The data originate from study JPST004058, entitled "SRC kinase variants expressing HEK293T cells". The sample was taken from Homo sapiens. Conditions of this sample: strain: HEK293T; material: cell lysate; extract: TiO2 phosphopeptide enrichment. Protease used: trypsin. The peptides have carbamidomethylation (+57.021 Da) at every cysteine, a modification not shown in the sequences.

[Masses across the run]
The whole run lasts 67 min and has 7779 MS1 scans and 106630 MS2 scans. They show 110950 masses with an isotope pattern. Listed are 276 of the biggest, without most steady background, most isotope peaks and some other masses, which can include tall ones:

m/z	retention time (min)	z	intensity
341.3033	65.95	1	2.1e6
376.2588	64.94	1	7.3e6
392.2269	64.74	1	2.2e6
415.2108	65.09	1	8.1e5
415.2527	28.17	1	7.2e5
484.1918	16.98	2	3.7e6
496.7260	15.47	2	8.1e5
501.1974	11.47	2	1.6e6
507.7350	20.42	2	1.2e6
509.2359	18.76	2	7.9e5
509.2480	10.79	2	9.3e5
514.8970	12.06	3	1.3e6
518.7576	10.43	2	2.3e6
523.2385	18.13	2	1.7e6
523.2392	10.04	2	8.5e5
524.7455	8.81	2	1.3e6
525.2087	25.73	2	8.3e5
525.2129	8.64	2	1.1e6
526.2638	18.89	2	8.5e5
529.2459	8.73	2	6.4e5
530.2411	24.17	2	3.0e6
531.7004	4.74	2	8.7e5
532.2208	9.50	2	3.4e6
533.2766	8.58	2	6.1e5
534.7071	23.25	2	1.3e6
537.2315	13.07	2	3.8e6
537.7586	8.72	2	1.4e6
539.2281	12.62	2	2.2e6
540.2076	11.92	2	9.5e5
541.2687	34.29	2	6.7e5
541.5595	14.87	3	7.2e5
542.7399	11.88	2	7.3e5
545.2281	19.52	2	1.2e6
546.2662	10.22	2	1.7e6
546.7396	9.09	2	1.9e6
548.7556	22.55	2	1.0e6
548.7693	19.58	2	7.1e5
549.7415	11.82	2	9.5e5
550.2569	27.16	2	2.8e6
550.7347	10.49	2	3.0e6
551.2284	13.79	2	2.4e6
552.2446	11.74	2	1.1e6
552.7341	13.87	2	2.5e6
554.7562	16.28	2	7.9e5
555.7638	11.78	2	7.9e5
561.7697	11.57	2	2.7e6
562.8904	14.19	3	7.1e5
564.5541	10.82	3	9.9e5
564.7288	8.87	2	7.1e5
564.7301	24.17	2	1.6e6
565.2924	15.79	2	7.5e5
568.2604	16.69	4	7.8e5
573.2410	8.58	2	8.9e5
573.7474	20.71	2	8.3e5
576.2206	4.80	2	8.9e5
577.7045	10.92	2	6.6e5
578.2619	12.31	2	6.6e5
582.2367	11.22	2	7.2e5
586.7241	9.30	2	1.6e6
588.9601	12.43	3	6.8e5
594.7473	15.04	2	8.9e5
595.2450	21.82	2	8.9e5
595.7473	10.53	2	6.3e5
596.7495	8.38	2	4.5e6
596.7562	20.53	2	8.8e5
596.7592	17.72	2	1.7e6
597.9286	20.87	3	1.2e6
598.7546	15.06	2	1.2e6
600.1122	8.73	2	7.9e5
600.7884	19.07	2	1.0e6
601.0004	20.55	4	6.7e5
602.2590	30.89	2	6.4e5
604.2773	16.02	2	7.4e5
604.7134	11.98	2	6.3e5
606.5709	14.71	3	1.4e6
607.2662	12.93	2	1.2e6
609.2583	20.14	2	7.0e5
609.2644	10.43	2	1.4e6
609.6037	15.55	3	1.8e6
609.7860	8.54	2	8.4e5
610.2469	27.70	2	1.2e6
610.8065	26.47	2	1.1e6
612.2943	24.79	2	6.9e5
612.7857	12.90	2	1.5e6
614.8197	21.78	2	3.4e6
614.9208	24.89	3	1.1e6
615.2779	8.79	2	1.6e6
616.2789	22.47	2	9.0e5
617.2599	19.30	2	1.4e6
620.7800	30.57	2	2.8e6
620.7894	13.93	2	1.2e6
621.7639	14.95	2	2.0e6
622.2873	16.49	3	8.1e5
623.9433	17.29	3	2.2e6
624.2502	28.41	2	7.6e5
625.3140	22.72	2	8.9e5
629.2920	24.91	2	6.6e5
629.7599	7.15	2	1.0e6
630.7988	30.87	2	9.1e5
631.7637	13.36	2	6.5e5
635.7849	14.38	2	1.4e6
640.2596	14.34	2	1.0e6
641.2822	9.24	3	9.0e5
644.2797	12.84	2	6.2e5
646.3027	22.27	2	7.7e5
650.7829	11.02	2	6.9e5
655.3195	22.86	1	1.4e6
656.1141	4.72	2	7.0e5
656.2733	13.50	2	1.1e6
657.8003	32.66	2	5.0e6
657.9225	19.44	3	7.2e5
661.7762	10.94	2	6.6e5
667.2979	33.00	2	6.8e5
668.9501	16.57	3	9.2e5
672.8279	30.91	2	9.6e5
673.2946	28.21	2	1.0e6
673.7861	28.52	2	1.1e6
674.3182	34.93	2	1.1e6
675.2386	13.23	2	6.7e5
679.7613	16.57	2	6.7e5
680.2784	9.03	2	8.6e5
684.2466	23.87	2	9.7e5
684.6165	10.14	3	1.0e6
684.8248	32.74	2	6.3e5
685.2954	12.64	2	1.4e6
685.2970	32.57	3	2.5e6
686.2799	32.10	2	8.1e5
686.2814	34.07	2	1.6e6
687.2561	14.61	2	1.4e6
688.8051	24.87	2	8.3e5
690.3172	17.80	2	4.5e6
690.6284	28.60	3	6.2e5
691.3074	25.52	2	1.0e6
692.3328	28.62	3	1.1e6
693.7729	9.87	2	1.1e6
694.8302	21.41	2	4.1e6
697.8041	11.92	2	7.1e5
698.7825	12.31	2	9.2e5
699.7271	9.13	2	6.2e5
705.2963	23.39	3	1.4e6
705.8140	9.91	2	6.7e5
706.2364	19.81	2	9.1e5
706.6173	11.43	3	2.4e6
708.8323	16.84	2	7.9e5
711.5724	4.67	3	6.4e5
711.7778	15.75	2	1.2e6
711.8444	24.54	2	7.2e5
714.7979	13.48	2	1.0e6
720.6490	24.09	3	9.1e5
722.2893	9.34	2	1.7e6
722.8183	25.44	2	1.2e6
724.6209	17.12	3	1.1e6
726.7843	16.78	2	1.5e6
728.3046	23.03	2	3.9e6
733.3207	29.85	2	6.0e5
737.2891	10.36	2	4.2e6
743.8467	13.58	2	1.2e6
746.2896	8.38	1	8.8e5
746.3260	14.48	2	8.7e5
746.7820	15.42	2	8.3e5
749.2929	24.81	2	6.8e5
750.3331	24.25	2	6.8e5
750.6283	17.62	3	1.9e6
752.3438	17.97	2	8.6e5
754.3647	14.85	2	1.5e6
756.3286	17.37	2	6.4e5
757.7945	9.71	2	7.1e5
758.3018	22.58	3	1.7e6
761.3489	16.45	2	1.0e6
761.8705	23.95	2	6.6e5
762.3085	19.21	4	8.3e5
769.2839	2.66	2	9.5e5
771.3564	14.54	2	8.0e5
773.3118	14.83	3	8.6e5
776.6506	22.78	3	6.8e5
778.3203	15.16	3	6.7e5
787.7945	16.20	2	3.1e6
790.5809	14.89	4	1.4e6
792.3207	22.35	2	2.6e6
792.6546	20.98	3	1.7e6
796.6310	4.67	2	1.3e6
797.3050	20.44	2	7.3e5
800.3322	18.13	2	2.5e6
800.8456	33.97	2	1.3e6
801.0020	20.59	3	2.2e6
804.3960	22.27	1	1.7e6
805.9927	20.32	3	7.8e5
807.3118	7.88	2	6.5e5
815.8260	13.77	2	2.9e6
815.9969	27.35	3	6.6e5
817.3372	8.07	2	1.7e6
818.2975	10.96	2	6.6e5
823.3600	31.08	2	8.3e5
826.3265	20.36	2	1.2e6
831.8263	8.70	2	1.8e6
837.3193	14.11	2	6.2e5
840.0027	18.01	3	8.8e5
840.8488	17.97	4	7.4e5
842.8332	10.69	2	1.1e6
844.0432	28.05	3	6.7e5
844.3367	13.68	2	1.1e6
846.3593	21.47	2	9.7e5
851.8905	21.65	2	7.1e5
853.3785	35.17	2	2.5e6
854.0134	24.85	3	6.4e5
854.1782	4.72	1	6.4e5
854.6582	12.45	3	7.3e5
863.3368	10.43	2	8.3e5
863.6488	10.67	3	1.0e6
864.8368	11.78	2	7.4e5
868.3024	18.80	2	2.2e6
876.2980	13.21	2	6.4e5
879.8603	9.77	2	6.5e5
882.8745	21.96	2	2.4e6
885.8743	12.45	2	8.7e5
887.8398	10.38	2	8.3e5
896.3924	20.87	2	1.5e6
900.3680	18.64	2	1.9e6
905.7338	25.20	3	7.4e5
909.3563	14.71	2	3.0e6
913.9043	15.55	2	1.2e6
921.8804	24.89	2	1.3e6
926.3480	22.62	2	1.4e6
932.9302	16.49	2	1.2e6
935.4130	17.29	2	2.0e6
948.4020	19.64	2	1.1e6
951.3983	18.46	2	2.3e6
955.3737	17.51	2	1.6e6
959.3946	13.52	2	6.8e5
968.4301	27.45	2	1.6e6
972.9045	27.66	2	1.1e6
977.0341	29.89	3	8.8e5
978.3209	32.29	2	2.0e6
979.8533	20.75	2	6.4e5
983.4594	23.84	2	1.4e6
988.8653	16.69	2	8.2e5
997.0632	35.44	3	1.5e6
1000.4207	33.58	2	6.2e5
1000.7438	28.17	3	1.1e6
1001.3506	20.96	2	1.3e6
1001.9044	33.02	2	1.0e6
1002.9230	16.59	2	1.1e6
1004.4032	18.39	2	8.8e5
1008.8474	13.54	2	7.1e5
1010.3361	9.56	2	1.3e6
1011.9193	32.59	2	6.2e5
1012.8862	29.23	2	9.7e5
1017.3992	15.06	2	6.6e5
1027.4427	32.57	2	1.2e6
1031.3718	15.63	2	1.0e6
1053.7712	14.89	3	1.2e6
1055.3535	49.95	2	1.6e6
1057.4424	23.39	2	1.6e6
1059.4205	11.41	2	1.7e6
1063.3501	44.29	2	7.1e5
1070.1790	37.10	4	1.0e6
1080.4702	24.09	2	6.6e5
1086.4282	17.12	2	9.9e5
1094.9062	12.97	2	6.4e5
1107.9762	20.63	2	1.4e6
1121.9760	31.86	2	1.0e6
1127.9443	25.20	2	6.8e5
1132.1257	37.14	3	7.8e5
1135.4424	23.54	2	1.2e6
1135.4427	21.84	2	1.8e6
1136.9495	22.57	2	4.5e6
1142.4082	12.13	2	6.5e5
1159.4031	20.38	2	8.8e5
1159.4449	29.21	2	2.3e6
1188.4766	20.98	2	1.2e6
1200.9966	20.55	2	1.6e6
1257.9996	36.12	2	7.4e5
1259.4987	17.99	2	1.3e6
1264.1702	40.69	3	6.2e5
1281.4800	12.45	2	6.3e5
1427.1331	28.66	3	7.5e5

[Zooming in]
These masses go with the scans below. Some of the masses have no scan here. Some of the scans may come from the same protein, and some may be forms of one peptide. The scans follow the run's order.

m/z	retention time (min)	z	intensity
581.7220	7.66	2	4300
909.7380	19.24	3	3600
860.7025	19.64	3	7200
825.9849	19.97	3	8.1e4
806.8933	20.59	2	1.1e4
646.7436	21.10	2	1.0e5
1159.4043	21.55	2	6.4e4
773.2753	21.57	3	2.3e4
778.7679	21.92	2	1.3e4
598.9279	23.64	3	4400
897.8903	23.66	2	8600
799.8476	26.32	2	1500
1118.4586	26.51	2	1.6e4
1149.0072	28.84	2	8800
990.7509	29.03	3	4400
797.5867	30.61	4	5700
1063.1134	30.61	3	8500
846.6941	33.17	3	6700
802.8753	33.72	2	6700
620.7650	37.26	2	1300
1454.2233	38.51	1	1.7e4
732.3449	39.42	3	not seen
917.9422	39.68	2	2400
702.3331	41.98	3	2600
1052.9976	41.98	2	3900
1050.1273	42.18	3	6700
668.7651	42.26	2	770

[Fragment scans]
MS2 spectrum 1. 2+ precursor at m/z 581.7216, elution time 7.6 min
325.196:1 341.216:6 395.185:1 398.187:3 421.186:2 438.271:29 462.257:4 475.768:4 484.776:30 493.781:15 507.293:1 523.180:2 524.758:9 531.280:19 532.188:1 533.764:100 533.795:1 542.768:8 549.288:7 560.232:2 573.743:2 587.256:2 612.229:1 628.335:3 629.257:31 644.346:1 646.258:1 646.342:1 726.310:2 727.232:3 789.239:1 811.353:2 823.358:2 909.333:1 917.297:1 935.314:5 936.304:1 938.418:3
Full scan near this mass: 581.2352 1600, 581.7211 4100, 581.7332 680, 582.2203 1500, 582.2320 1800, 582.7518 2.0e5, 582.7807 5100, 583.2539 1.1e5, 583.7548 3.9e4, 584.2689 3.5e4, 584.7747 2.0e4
Peaks accounted for: 532.188 -> y3 | 935.314 -> y6 | 789.239 -> y5-NH3 | 917.297 -> y6-H2O | 523.180 -> y7-H2O++
Best candidate: VQECNY(ph)NR
Probability correct: 0.90

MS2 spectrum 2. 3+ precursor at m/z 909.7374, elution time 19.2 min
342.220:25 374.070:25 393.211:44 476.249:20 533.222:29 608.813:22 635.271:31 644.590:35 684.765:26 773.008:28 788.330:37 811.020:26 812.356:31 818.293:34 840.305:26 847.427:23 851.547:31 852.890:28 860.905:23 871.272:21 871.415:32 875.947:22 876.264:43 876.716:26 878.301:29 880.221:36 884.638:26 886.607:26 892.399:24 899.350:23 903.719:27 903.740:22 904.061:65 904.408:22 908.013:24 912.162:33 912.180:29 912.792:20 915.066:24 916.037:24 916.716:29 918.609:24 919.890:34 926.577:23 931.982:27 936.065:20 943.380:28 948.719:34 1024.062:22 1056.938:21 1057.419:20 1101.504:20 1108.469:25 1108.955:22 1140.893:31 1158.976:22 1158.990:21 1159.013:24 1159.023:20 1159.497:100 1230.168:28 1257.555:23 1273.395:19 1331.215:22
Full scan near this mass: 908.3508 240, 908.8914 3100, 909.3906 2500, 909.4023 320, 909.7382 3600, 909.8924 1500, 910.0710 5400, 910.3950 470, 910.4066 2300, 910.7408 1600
Peaks accounted for: 1108.469 -> y20++ | 1158.990 -> y21++ | 393.211 -> b4-H2O | 903.719 -> prec-H2O+++ | 904.061 -> prec-NH3+++
Best candidate: EPAITSQNSPEAREESTSS(ph)GNVSNR
Probability correct: 0.15
Also possible: EPAITSQNSPEAREESTS(ph)SGNVSNR [0.15]; EPAITSQNSPEAREES(ph)TSSGNVSNR [0.10]; EPAITSQNS(ph)PEAREESTSSGNVSNR [0.05]; something else [0.55]

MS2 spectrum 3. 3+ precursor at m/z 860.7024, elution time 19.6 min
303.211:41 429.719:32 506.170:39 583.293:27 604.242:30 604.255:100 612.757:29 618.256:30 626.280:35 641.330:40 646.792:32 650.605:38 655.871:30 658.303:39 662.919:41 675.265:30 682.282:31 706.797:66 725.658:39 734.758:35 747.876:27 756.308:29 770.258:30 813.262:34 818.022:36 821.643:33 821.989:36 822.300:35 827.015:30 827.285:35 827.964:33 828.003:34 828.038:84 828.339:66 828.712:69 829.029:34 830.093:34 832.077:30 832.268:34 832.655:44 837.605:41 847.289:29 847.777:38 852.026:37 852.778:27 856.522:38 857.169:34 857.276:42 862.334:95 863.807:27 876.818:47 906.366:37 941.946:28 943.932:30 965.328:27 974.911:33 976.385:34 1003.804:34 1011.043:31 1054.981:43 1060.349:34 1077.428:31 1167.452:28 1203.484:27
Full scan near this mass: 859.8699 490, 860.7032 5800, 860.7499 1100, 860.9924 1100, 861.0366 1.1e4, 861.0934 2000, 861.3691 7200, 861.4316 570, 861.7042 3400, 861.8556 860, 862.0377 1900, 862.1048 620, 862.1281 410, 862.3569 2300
Peaks accounted for: 303.211 -> y2 | 429.719 -> y7++ | 646.792 -> y11++ | 604.255 -> b5 | 1203.484 -> b21++ | 641.330 -> y12-H3PO4++ | 756.308 -> b14-H3PO4++ | 828.038 -> prec-H3PO4+++
Best candidate: RSEACPCQPDSGS(ph)PLPAEEEKR
Probability correct: 0.70
Also possible: RSEACPCQPDS(ph)GSPLPAEEEKR [0.20]

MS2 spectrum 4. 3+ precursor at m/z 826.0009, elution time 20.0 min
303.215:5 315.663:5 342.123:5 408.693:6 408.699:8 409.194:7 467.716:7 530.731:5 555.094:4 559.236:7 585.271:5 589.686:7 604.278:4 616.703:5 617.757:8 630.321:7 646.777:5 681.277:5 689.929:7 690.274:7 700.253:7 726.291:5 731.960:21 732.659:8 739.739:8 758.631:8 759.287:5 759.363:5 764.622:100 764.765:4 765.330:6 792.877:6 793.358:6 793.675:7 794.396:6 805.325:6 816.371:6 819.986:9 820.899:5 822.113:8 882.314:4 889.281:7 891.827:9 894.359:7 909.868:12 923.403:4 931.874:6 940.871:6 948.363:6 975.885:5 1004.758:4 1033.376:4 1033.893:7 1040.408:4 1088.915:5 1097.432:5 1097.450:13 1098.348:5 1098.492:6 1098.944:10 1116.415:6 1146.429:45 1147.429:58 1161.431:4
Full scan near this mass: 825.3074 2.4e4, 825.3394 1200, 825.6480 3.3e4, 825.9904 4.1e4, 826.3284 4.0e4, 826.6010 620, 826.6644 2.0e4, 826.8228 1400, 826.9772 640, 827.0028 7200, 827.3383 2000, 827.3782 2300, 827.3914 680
Peaks accounted for: 303.215 -> y2 | 630.321 -> y5 | 315.663 -> y5++ | 759.363 -> y6 | 408.699 -> y7++ | 530.731 -> y9++ | 700.253 -> y12++ | 975.885 -> y17++ | 1033.376 -> y18++ | 1146.429 -> y20++ | 764.622 -> y20+++ | 882.314 -> y15-NH3++ | 1088.915 -> y19-H2O++ | 1097.450 -> y20-H3PO4++ | 819.986 -> prec-H2O+++
Best candidate: AIPEDAVHEDS(ph)GDEDGEDPDKR
Probability correct: 0.90

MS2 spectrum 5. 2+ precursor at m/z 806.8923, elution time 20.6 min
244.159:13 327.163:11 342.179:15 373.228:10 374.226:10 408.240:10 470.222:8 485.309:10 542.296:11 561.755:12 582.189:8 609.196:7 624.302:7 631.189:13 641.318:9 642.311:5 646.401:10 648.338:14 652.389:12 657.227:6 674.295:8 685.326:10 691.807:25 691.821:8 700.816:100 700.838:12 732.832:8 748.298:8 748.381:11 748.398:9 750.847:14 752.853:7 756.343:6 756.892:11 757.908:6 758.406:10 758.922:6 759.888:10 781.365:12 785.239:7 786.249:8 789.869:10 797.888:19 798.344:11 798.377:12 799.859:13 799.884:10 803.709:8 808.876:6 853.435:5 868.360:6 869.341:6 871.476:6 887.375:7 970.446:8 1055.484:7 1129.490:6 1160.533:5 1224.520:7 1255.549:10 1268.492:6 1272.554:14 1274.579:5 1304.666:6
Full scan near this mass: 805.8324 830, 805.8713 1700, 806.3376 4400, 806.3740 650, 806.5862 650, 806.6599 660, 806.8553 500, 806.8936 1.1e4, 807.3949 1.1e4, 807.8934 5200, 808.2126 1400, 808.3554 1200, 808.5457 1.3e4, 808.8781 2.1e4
Peaks accounted for: 485.309 -> y4 | 970.446 -> y7 | 1272.554 -> y10 | 700.816 -> y11++ | 542.296 -> b5 | 1255.549 -> y10-NH3 | 691.807 -> y11-H2O++ | 868.360 -> b7-H2O | 869.341 -> b7-NH3 | 1224.520 -> b10-NH3 | 757.908 -> prec-H3PO4++ | 797.888 -> prec-H2O++ | 798.377 -> prec-NH3++ | 342.179 -> int. VQN | 758.406 -> prec-H3PO4++ M+1
Best candidate: LVQNSTY(ph)QNIQPK
Probability correct: 0.90

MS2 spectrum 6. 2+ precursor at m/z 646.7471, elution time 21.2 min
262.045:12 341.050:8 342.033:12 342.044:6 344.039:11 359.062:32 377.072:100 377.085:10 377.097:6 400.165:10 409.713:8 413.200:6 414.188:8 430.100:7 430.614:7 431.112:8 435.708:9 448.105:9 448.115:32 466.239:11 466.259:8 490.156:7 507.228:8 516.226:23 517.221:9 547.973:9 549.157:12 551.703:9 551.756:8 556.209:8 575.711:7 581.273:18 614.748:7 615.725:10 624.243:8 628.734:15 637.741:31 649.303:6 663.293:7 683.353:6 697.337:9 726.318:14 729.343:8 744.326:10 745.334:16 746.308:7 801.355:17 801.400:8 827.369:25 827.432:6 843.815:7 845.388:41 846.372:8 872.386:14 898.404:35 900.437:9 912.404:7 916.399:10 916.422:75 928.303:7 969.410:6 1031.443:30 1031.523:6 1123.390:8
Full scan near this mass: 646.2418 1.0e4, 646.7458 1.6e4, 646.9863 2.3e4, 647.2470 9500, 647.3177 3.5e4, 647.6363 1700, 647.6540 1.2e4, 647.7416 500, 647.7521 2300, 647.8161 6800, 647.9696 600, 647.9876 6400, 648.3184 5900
Peaks accounted for: 262.045 -> y1 | 377.072 -> y2 | 448.115 -> y3 | 549.157 -> y4 | 928.303 -> y7 | 466.239 -> b5 | 581.273 -> b6 | 744.326 -> b7 | 845.388 -> b8 | 916.422 -> b9 | 1031.443 -> b10 | 516.226 -> b10++ | 359.062 -> y2-H2O | 430.100 -> y3-H2O | 726.318 -> b7-H2O | 827.369 -> b8-H2O | 414.188 -> b8-H2O++ | 898.404 -> b9-H2O | 507.228 -> b10-H2O++ | 637.741 -> prec-H2O++
Best candidate: GLHGTDYTADY(ph)
Probability correct: 0.99

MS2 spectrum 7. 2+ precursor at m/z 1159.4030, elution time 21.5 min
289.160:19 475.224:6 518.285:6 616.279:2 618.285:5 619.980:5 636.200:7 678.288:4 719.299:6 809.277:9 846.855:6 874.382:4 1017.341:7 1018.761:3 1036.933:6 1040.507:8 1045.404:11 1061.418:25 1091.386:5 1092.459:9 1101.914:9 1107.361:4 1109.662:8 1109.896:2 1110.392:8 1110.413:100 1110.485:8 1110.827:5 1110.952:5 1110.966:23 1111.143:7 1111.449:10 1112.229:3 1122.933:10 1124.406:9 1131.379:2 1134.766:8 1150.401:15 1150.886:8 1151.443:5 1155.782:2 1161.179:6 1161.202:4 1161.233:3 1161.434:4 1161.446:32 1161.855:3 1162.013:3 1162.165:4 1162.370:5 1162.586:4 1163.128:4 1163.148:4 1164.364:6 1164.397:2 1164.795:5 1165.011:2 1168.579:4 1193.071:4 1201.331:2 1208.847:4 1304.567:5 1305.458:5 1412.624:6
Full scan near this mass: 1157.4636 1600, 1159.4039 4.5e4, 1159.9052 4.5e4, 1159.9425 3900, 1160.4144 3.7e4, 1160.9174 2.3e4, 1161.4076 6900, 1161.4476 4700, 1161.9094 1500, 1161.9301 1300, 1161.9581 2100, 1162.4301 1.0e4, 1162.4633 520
Peaks accounted for: 289.160 -> y3 | 475.224 -> y5 | 719.299 -> y7 | 616.279 -> b5 | 874.382 -> b7 | 1110.413 -> prec-H3PO4++ | 1150.401 -> prec-H2O++ | 1150.886 -> prec-NH3++
Best candidate: RIACDEEFS(ph)DS(ph)EDEGEGGR
Probability correct: 0.90

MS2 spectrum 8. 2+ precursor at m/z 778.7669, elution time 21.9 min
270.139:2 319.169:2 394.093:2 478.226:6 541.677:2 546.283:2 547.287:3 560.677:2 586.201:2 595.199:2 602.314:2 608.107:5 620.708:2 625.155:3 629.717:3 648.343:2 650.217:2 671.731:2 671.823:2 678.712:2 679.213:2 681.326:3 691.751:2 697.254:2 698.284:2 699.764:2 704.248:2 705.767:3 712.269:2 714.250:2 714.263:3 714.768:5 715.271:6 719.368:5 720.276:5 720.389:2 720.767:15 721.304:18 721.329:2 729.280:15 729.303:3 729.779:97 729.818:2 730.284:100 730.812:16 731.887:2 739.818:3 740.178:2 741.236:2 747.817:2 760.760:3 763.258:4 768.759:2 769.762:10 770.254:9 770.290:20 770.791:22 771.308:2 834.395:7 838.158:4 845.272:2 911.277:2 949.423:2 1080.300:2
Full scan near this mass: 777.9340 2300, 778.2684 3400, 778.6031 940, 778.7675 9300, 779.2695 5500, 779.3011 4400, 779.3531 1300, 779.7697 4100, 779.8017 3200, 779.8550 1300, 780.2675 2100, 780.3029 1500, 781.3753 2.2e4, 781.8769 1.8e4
Peaks accounted for: no ion series assigned
Best candidate: no peptide assigned

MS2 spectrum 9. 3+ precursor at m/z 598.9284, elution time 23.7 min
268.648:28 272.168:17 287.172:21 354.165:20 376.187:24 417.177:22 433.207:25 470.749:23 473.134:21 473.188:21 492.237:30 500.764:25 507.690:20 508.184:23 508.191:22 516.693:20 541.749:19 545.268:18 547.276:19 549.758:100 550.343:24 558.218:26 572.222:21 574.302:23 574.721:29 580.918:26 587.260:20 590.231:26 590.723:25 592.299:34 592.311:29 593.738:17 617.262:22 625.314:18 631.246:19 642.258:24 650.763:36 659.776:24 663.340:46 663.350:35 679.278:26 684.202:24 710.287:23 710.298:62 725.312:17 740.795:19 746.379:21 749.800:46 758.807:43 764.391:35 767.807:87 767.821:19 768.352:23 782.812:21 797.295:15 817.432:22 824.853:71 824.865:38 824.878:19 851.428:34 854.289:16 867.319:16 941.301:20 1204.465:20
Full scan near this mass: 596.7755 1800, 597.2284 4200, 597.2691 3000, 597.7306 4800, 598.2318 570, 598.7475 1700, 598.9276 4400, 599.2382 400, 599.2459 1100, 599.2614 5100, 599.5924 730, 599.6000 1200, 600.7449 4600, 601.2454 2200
Peaks accounted for: 592.299 -> y6 | 663.340 -> y7 | 764.391 -> y8 | 851.428 -> y9 | 659.776 -> y12++ | 710.298 -> y13++ | 767.807 -> y14++ | 376.187 -> b3 | 574.302 -> y6-H2O | 746.379 -> y8-H2O | 650.763 -> y12-H2O++ | 758.807 -> y14-H2O++
Best candidate: FLDTSHY(ph)STAGSSSVR
Probability correct: 0.90

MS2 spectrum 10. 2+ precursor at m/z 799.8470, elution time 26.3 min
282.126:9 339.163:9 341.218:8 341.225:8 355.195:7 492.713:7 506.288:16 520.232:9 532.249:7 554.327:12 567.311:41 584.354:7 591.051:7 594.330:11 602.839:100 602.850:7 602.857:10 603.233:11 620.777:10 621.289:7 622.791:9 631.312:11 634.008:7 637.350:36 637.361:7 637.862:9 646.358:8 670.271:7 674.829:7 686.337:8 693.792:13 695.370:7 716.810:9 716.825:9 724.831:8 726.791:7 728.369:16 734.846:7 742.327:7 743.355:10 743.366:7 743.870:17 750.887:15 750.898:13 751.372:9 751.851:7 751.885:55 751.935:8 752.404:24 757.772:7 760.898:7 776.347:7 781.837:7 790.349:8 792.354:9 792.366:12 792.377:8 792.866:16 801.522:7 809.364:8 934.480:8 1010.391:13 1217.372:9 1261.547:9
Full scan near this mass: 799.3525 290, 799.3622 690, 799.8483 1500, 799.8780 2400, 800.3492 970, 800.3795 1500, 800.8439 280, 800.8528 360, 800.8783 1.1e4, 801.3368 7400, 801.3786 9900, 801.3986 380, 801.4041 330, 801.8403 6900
Peaks accounted for: 532.249 -> y5 | 631.312 -> y6 | 728.369 -> y7 | 1010.391 -> y9 | 620.777 -> y12-H3PO4++
Best candidate: LFQAEDS(ph)PVDGQGR
Probability correct: 0.90

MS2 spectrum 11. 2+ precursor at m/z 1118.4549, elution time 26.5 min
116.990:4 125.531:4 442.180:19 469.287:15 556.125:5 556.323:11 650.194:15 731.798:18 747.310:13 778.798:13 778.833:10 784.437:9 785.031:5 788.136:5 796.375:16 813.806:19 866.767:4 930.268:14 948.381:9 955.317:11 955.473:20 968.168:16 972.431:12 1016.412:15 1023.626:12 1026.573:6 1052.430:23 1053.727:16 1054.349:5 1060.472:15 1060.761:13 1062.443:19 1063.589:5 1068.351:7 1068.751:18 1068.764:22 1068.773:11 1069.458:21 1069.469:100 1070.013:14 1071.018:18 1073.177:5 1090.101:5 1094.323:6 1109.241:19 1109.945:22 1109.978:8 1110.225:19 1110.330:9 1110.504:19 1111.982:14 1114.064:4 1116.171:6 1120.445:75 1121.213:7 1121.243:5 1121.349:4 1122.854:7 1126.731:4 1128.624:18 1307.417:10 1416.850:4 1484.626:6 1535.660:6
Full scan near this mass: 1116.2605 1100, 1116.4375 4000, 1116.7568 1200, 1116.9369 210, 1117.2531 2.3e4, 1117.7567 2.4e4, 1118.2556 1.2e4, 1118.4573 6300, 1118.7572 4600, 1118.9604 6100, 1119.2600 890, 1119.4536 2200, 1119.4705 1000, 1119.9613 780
Peaks accounted for: 469.287 -> y4 | 556.323 -> y5 | 784.437 -> y7 | 1026.573 -> y9 | 930.268 -> b8 | 1069.469 -> prec-H3PO4++ | 1109.945 -> prec-NH3++
Best candidate: S(ph)QSESSDEVT(ph)ELDLSHGKK
Probability correct: 0.30
Also possible: S(ph)QSESS(ph)DEVTELDLSHGKK [0.20]; S(ph)QS(ph)ESSDEVTELDLSHGKK [0.15]; S(ph)QSES(ph)SDEVTELDLSHGKK [0.15]; something else [0.20]

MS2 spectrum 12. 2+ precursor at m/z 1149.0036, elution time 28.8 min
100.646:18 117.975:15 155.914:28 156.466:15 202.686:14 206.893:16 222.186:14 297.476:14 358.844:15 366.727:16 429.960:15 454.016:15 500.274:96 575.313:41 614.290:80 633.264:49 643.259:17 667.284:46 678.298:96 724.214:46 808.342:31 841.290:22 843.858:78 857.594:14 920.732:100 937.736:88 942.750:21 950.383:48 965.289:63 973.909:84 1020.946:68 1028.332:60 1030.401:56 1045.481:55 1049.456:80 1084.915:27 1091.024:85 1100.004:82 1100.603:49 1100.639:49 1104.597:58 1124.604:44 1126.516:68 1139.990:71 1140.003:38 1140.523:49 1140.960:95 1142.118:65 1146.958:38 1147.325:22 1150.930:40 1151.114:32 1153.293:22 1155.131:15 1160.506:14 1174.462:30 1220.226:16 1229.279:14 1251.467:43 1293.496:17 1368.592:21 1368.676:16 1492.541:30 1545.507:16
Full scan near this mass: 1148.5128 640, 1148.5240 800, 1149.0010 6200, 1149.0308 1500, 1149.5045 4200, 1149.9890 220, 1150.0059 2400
Peaks accounted for: no ion series assigned
Best candidate: not identified

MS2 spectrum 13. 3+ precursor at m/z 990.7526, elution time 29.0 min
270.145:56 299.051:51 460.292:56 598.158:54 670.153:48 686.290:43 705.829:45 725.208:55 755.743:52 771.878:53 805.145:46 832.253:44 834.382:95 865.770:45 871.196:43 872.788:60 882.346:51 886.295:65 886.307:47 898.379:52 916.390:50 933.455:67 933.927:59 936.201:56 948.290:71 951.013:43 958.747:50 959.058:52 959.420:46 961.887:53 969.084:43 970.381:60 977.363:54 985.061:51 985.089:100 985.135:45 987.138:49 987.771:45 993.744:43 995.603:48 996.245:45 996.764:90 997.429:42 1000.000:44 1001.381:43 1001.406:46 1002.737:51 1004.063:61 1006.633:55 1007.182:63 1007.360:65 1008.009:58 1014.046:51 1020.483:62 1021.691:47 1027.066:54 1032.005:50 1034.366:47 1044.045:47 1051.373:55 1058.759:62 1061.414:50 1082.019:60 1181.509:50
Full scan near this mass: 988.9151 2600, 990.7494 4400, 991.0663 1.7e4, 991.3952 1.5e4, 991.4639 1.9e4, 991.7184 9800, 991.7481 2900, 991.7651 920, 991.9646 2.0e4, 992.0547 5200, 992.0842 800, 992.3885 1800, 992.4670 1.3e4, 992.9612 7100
Peaks accounted for: 834.382 -> y8 | 933.455 -> y9 | 1020.483 -> y10 | 985.061 -> prec-NH3+++
Best candidate: S(ph)PISDNSGCDAPGNSNPSLSVPSSAESEK
Probability correct: 0.30
Also possible: SPISDNS(ph)GCDAPGNSNPSLSVPSSAESEK [0.10]; SPIS(ph)DNSGCDAPGNSNPSLSVPSSAESEK [0.05]; SPISDNSGCDAPGNSNPS(ph)LSVPSSAESEK [0.05]; something else [0.50]

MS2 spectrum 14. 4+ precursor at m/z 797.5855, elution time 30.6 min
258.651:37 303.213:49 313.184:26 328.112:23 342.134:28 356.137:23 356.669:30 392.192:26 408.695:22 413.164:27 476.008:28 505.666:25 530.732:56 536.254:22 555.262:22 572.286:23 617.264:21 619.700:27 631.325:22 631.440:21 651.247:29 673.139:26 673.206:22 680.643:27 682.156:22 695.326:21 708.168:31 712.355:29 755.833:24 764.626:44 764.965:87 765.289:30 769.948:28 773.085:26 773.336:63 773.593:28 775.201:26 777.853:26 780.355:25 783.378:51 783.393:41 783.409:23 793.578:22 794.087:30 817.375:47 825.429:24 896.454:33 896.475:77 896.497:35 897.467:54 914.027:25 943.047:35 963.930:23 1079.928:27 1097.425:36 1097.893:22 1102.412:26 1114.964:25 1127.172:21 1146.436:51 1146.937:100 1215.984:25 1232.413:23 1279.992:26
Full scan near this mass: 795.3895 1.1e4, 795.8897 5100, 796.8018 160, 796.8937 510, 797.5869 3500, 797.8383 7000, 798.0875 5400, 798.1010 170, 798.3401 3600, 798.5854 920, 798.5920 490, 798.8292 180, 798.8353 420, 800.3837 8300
Against scan 4, this peptide measures about 711.33 Da heavier. The peaks in common include that scan's y2, y7++, y9++, y20++ and y20+++.
Peaks accounted for: 303.213 -> y2 | 408.695 -> y7++ | 530.732 -> y9++ | 1097.893 -> y19++ | 1146.436 -> y20++ | 764.626 -> y20+++ | 712.355 -> b7 | 783.378 -> b8 | 896.475 -> b9 | 1097.425 -> y20-H3PO4++ | 695.326 -> b7-NH3 | 773.085 -> prec-H3PO4++++ | 328.112 -> int. DPD | 764.965 -> y20+++ M+1 | 773.336 -> prec-H3PO4++++ M+1 | 773.593 -> prec-H3PO4++++ M+2 | 1146.937 -> y20++ M+1
Best candidate: APGVQMQAIPEDAVHEDS(ph)GDEDGEDPDKR
Probability correct: 0.85
Also possible: something else [0.15]

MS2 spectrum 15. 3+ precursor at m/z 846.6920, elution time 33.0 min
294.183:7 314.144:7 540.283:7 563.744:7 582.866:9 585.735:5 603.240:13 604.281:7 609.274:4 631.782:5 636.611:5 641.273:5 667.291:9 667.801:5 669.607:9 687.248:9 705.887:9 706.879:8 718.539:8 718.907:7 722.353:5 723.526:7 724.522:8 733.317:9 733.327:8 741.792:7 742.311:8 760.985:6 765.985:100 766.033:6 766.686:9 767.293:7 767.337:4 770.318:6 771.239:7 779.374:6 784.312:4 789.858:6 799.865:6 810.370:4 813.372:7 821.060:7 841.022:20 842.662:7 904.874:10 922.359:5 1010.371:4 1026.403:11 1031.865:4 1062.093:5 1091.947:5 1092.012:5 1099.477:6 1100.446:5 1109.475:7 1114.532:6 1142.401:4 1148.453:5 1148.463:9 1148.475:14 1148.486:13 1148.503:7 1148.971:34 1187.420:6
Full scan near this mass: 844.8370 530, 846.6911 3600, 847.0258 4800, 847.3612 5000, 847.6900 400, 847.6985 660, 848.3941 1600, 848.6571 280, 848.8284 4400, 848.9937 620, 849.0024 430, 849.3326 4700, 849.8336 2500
Peaks accounted for: 722.353 -> y6 | 779.374 -> y7 | 585.735 -> y10++ | 904.874 -> y16++ | 1026.403 -> y18++ | 1148.475 -> y20++ | 765.985 -> y20+++ | 1099.477 -> y20-H3PO4++ | 841.022 -> prec-NH3+++ | 1148.971 -> y20++ M+1
Best candidate: EIPFNEDPNPNTHS(ph)SGPST(ph)PLK
Probability correct: 0.30
Also possible: EIPFNEDPNPNTHSS(ph)GPST(ph)PLK [0.30]; EIPFNEDPNPNTHS(ph)SGPS(ph)TPLK [0.15]; EIPFNEDPNPNTHSS(ph)GPS(ph)TPLK [0.10]; something else [0.15]

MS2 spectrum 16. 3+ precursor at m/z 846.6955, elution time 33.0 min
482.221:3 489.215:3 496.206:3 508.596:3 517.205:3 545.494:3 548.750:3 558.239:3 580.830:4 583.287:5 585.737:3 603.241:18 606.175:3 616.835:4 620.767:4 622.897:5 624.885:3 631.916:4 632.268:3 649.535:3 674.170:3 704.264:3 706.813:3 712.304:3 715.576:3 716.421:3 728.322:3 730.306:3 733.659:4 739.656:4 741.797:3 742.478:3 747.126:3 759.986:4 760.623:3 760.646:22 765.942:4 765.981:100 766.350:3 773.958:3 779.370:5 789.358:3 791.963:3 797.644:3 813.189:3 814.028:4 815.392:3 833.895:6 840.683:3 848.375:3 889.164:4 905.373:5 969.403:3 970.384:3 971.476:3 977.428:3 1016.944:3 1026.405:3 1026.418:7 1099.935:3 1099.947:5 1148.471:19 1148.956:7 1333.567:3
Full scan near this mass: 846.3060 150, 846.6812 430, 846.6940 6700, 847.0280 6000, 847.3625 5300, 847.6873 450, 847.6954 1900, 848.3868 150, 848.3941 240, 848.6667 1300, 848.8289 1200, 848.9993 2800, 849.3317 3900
Peaks accounted for: 779.370 -> y7 | 517.205 -> y9++ | 585.737 -> y10++ | 741.797 -> y13++ | 969.403 -> y17++ | 1026.405 -> y18++ | 1099.947 -> y19++ | 1148.471 -> y20++ | 765.981 -> y20+++ | 977.428 -> y18-H3PO4++ | 583.287 -> b5-H2O | 814.028 -> prec-H3PO4+++ | 840.683 -> prec-H2O+++
Best candidate: EIPFNEDPNPNTHSS(ph)GPST(ph)PLK
Probability correct: 0.25
Also possible: EIPFNEDPNPNTHS(ph)SGPST(ph)PLK [0.25]; EIPFNEDPNPNTHSS(ph)GPS(ph)TPLK [0.15]; EIPFNEDPNPNTHS(ph)SGPS(ph)TPLK [0.15]; something else [0.20]

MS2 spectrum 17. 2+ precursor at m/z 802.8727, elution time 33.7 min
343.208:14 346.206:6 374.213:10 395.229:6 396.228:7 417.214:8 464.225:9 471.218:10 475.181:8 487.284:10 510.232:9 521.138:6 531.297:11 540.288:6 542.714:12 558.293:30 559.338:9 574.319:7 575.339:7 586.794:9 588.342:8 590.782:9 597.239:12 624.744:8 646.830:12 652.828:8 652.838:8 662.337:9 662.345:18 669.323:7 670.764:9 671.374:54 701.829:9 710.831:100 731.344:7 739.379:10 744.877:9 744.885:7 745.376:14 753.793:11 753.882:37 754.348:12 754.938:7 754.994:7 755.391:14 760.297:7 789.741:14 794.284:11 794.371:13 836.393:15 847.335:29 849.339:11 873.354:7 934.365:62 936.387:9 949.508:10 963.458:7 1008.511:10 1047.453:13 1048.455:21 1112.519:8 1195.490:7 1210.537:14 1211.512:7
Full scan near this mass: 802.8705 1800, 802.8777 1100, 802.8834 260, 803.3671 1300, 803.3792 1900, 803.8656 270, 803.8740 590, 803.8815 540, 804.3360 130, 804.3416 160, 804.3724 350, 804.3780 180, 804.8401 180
Peaks accounted for: 343.208 -> y3 | 597.239 -> y5 | 760.297 -> y6 | 847.335 -> y7 | 934.365 -> y8 | 1047.453 -> y9 | 710.831 -> y12++ | 754.348 -> y13++ | 395.229 -> b4 | 558.293 -> b5 | 671.374 -> b6 | 1008.511 -> b9 | 662.337 -> y6-H3PO4 | 836.393 -> y8-H3PO4 | 1112.519 -> y10-H3PO4 | 701.829 -> y12-H2O++ | 540.288 -> b5-H2O | 753.882 -> prec-H3PO4++ | 794.371 -> prec-NH3++
Best candidate: PSPIYISSYSS(ph)PAR
Probability correct: 0.90
Also possible: PSPIYISSYS(ph)SPAR [0.10]

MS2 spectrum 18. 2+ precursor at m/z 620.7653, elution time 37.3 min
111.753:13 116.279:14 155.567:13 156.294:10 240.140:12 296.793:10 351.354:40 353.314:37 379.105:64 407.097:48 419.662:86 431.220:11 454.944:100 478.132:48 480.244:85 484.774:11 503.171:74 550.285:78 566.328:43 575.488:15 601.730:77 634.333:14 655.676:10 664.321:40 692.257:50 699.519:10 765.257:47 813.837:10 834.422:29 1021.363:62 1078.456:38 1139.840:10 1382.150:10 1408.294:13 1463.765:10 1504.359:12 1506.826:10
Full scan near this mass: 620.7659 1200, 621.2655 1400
Peaks accounted for: 550.285 -> y4 | 664.321 -> y5 | 834.422 -> y7 | 407.097 -> b2 | 478.132 -> b3 | 379.105 -> a2
Best candidate: YY(ph)AVNFPMR
Probability correct: 0.80
Also possible: Y(ph)YAVNFPMR [0.20]

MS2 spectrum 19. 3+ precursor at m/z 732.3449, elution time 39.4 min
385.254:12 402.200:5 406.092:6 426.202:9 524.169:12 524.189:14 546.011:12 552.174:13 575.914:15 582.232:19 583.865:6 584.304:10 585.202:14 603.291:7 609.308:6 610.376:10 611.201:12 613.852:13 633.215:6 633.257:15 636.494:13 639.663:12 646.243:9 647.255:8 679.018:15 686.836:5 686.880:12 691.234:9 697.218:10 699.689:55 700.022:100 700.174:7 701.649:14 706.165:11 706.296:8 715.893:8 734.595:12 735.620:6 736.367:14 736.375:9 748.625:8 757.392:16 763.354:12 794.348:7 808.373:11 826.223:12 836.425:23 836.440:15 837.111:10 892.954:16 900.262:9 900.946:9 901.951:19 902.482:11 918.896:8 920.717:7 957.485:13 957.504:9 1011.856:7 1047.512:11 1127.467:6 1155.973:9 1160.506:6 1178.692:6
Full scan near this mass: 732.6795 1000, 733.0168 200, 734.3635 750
Peaks accounted for: 584.304 -> y6 | 736.375 -> y14++ | 836.425 -> y16++ | 900.946 -> y17++ | 957.485 -> y18++ | 524.169 -> b4 | 611.201 -> b5 | 706.296 -> b12++ | 426.202 -> b4-H3PO4 | 633.257 -> b11-NH3++ | 699.689 -> prec-H3PO4+++ | 700.022 -> prec-H3PO4+++ M+1
Best candidate: NS(ph)LESISSIDRELSPEGPGK
Probability correct: 0.90

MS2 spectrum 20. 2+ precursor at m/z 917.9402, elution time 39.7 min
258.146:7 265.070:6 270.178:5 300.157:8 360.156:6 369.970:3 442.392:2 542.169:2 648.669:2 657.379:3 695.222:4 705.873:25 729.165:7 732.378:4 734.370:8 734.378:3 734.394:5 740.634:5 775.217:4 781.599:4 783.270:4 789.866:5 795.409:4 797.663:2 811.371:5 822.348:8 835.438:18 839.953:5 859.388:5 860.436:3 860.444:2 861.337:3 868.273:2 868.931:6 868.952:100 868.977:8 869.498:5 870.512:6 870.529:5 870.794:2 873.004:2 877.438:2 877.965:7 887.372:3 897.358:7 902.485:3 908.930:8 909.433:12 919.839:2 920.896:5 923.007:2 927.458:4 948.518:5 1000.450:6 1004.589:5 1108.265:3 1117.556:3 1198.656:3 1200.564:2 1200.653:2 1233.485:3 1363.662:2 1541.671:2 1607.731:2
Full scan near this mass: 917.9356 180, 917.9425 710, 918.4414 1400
Peaks accounted for: 734.378 -> y6 | 835.438 -> y7 | 948.518 -> y8 | 1198.656 -> y10 | 705.873 -> y12++ | 258.146 -> b3 | 887.372 -> b8 | 1000.450 -> b9 | 902.485 -> b9-H3PO4 | 868.952 -> prec-H3PO4++ | 908.930 -> prec-H2O++ | 909.433 -> prec-NH3++
Best candidate: SAVS(ph)PDLHITPIYEGR
Probability correct: 0.80
Also possible: S(ph)AVSPDLHITPIYEGR [0.10]

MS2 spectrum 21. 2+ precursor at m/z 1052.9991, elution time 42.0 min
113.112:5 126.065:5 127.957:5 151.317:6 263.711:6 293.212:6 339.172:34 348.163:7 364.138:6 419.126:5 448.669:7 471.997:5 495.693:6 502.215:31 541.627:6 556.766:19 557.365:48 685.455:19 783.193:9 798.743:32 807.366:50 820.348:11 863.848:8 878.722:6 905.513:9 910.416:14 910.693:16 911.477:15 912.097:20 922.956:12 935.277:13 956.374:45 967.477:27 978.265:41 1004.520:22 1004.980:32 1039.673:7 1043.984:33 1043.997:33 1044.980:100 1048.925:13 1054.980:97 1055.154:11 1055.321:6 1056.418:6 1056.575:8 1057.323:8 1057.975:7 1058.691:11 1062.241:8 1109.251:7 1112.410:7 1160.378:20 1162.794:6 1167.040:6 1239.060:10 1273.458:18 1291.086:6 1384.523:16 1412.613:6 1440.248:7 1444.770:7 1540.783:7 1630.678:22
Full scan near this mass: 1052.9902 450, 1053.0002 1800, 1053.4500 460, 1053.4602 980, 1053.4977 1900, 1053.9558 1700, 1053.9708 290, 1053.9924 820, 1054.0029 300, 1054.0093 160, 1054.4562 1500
Peaks accounted for: 557.365 -> y5 | 685.455 -> y6 | 910.416 -> y15++ | 1160.378 -> b10 | 1273.458 -> b11 | 1043.984 -> prec-H2O++
Best candidate: DGIDDESY(ph)GQIFKPIISK
Probability correct: 0.85
Also possible: DGIDDES(ph)YGQIFKPIISK [0.05]

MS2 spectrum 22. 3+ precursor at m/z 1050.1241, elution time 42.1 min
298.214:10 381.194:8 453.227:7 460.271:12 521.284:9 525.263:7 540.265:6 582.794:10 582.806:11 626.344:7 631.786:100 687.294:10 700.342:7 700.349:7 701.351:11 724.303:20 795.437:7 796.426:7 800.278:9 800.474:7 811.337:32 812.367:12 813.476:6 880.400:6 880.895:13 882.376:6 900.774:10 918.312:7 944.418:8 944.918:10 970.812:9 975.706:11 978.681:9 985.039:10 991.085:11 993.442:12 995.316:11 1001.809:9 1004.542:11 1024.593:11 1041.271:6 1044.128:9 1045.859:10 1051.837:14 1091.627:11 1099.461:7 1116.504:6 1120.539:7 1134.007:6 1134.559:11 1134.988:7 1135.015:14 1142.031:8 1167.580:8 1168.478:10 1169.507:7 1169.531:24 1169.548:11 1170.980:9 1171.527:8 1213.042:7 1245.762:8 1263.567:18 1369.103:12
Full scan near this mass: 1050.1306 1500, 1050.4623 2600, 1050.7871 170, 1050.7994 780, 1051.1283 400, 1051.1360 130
Peaks accounted for: 724.303 -> y6 | 811.337 -> y7 | 882.376 -> y8 | 631.786 -> y11++ | 1168.478 -> y20++ | 298.214 -> b3 | 700.349 -> b7 | 582.794 -> y11-H3PO4++ | 687.294 -> y12-NH3++ | 795.437 -> b8-H2O | 1044.128 -> prec-H2O+++ | 381.194 -> int. PPW
Best candidate: LALDGETLGEEEQEDEQPPWASPS(ph)PTSR
Probability correct: 0.65
Also possible: LALDGETLGEEEQEDEQPPWASPSPTS(ph)R [0.15]; LALDGETLGEEEQEDEQPPWASPSPT(ph)SR [0.10]

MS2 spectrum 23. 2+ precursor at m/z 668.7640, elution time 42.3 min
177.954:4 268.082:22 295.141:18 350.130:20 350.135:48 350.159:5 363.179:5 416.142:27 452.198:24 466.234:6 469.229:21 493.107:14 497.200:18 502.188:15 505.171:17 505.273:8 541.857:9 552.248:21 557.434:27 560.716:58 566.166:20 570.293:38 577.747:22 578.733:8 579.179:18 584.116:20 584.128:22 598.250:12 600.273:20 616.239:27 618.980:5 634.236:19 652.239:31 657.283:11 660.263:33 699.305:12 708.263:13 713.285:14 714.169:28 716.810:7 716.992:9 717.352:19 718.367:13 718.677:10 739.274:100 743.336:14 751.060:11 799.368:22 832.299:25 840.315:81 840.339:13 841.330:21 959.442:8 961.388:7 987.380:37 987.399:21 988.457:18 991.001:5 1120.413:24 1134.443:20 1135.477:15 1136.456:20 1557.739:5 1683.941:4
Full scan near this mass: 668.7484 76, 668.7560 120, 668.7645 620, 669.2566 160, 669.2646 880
Peaks accounted for: 505.171 -> y3 | 652.239 -> y4 | 739.274 -> y5 | 840.315 -> y6 | 987.380 -> y7 | 1134.443 -> y8 | 350.135 -> b3 | 497.200 -> b4 | 598.250 -> b5 | 634.236 -> y4-H2O | 616.239 -> y9-H2O++
Best candidate: SDFFTSFY(ph)DK
Probability correct: 0.99

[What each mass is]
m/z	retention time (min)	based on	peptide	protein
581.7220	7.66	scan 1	VQECNY(ph)NR	PKP4
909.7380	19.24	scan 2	EPAITSQNSPEAREESTSS(ph)GNVSNR (only a guess)	TCEA1, if the peptide is right
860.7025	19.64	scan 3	RSEACPCQPDSGS(ph)PLPAEEEKR (site uncertain)	SCRIB
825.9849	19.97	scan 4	AIPEDAVHEDS(ph)GDEDGEDPDKR	HDAC2
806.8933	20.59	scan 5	LVQNSTY(ph)QNIQPK	ZNF518A
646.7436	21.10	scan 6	GLHGTDYTADY(ph)	IPO13
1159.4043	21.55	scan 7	RIACDEEFS(ph)DS(ph)EDEGEGGR	HDAC2
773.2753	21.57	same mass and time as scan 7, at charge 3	RIACDEEFS(ph)DS(ph)EDEGEGGR	HDAC2
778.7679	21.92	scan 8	unknown	-
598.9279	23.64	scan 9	FLDTSHY(ph)STAGSSSVR	EXOC4
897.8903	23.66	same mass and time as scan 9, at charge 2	FLDTSHY(ph)STAGSSSVR	EXOC4
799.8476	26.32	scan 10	LFQAEDS(ph)PVDGQGR	IPO13
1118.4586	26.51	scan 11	S(ph)QSESSDEVT(ph)ELDLSHGKK (site uncertain)	C2CD5
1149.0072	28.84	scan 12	unknown	-
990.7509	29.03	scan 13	S(ph)PISDNSGCDAPGNSNPSLSVPSSAESEK (only a guess)	SCAF11, if the peptide is right
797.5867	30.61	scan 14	APGVQMQAIPEDAVHEDS(ph)GDEDGEDPDKR	HDAC2
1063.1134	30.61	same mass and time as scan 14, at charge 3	APGVQMQAIPEDAVHEDS(ph)GDEDGEDPDKR	HDAC2
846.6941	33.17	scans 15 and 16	EIPFNEDPNPNTHS(ph)SGPST(ph)PLK (site uncertain)	C2CD5
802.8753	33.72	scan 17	PSPIYISSYSS(ph)PAR (site uncertain)	PKP4
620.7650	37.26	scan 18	YY(ph)AVNFPMR (site uncertain)	HDAC2
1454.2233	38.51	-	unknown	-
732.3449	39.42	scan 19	NS(ph)LESISSIDRELSPEGPGK	SCRIB
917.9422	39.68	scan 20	SAVS(ph)PDLHITPIYEGR (site uncertain)	PKP4
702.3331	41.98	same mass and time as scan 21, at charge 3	DGIDDESY(ph)GQIFKPIISK (site uncertain)	HDAC2
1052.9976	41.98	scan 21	DGIDDESY(ph)GQIFKPIISK (site uncertain)	HDAC2
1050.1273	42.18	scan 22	LALDGETLGEEEQEDEQPPWASPS(ph)PTSR (site uncertain)	SCRIB
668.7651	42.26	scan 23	SDFFTSFY(ph)DK	PAPOLA

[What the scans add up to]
- Scans 1, 17 and 20: 3 peptides of Plakophilin-4 (PKP4, Q99569). These scans cover residues 403-418, 489-496 and 1090-1103 of its 1192 residues.
- Scans 3, 19 and 22: 3 peptides of Protein scribble homolog (SCRIB, Q14160). These scans cover residues 492-513, 1219-1238 and 1416-1443 of its 1655 residues.
- Scans 4, 7, 14, 18 and 21: 5 peptides of Histone deacetylase 2 (HDAC2, Q92769). These scans cover residues 222-248, 377-405 and 414-432 of its 488 residues.
- Scans 6 and 10: 2 peptides of Importin-13 (IPO13, O94829). These scans cover residues 149-162 and 953-963 of its 963 residues.
- Scans 11, 15 and 16: 2 peptides of C2 domain-containing protein 5 (C2CD5, Q86YS7). These scans cover residues 267-288 and 657-675 of its 1000 residues.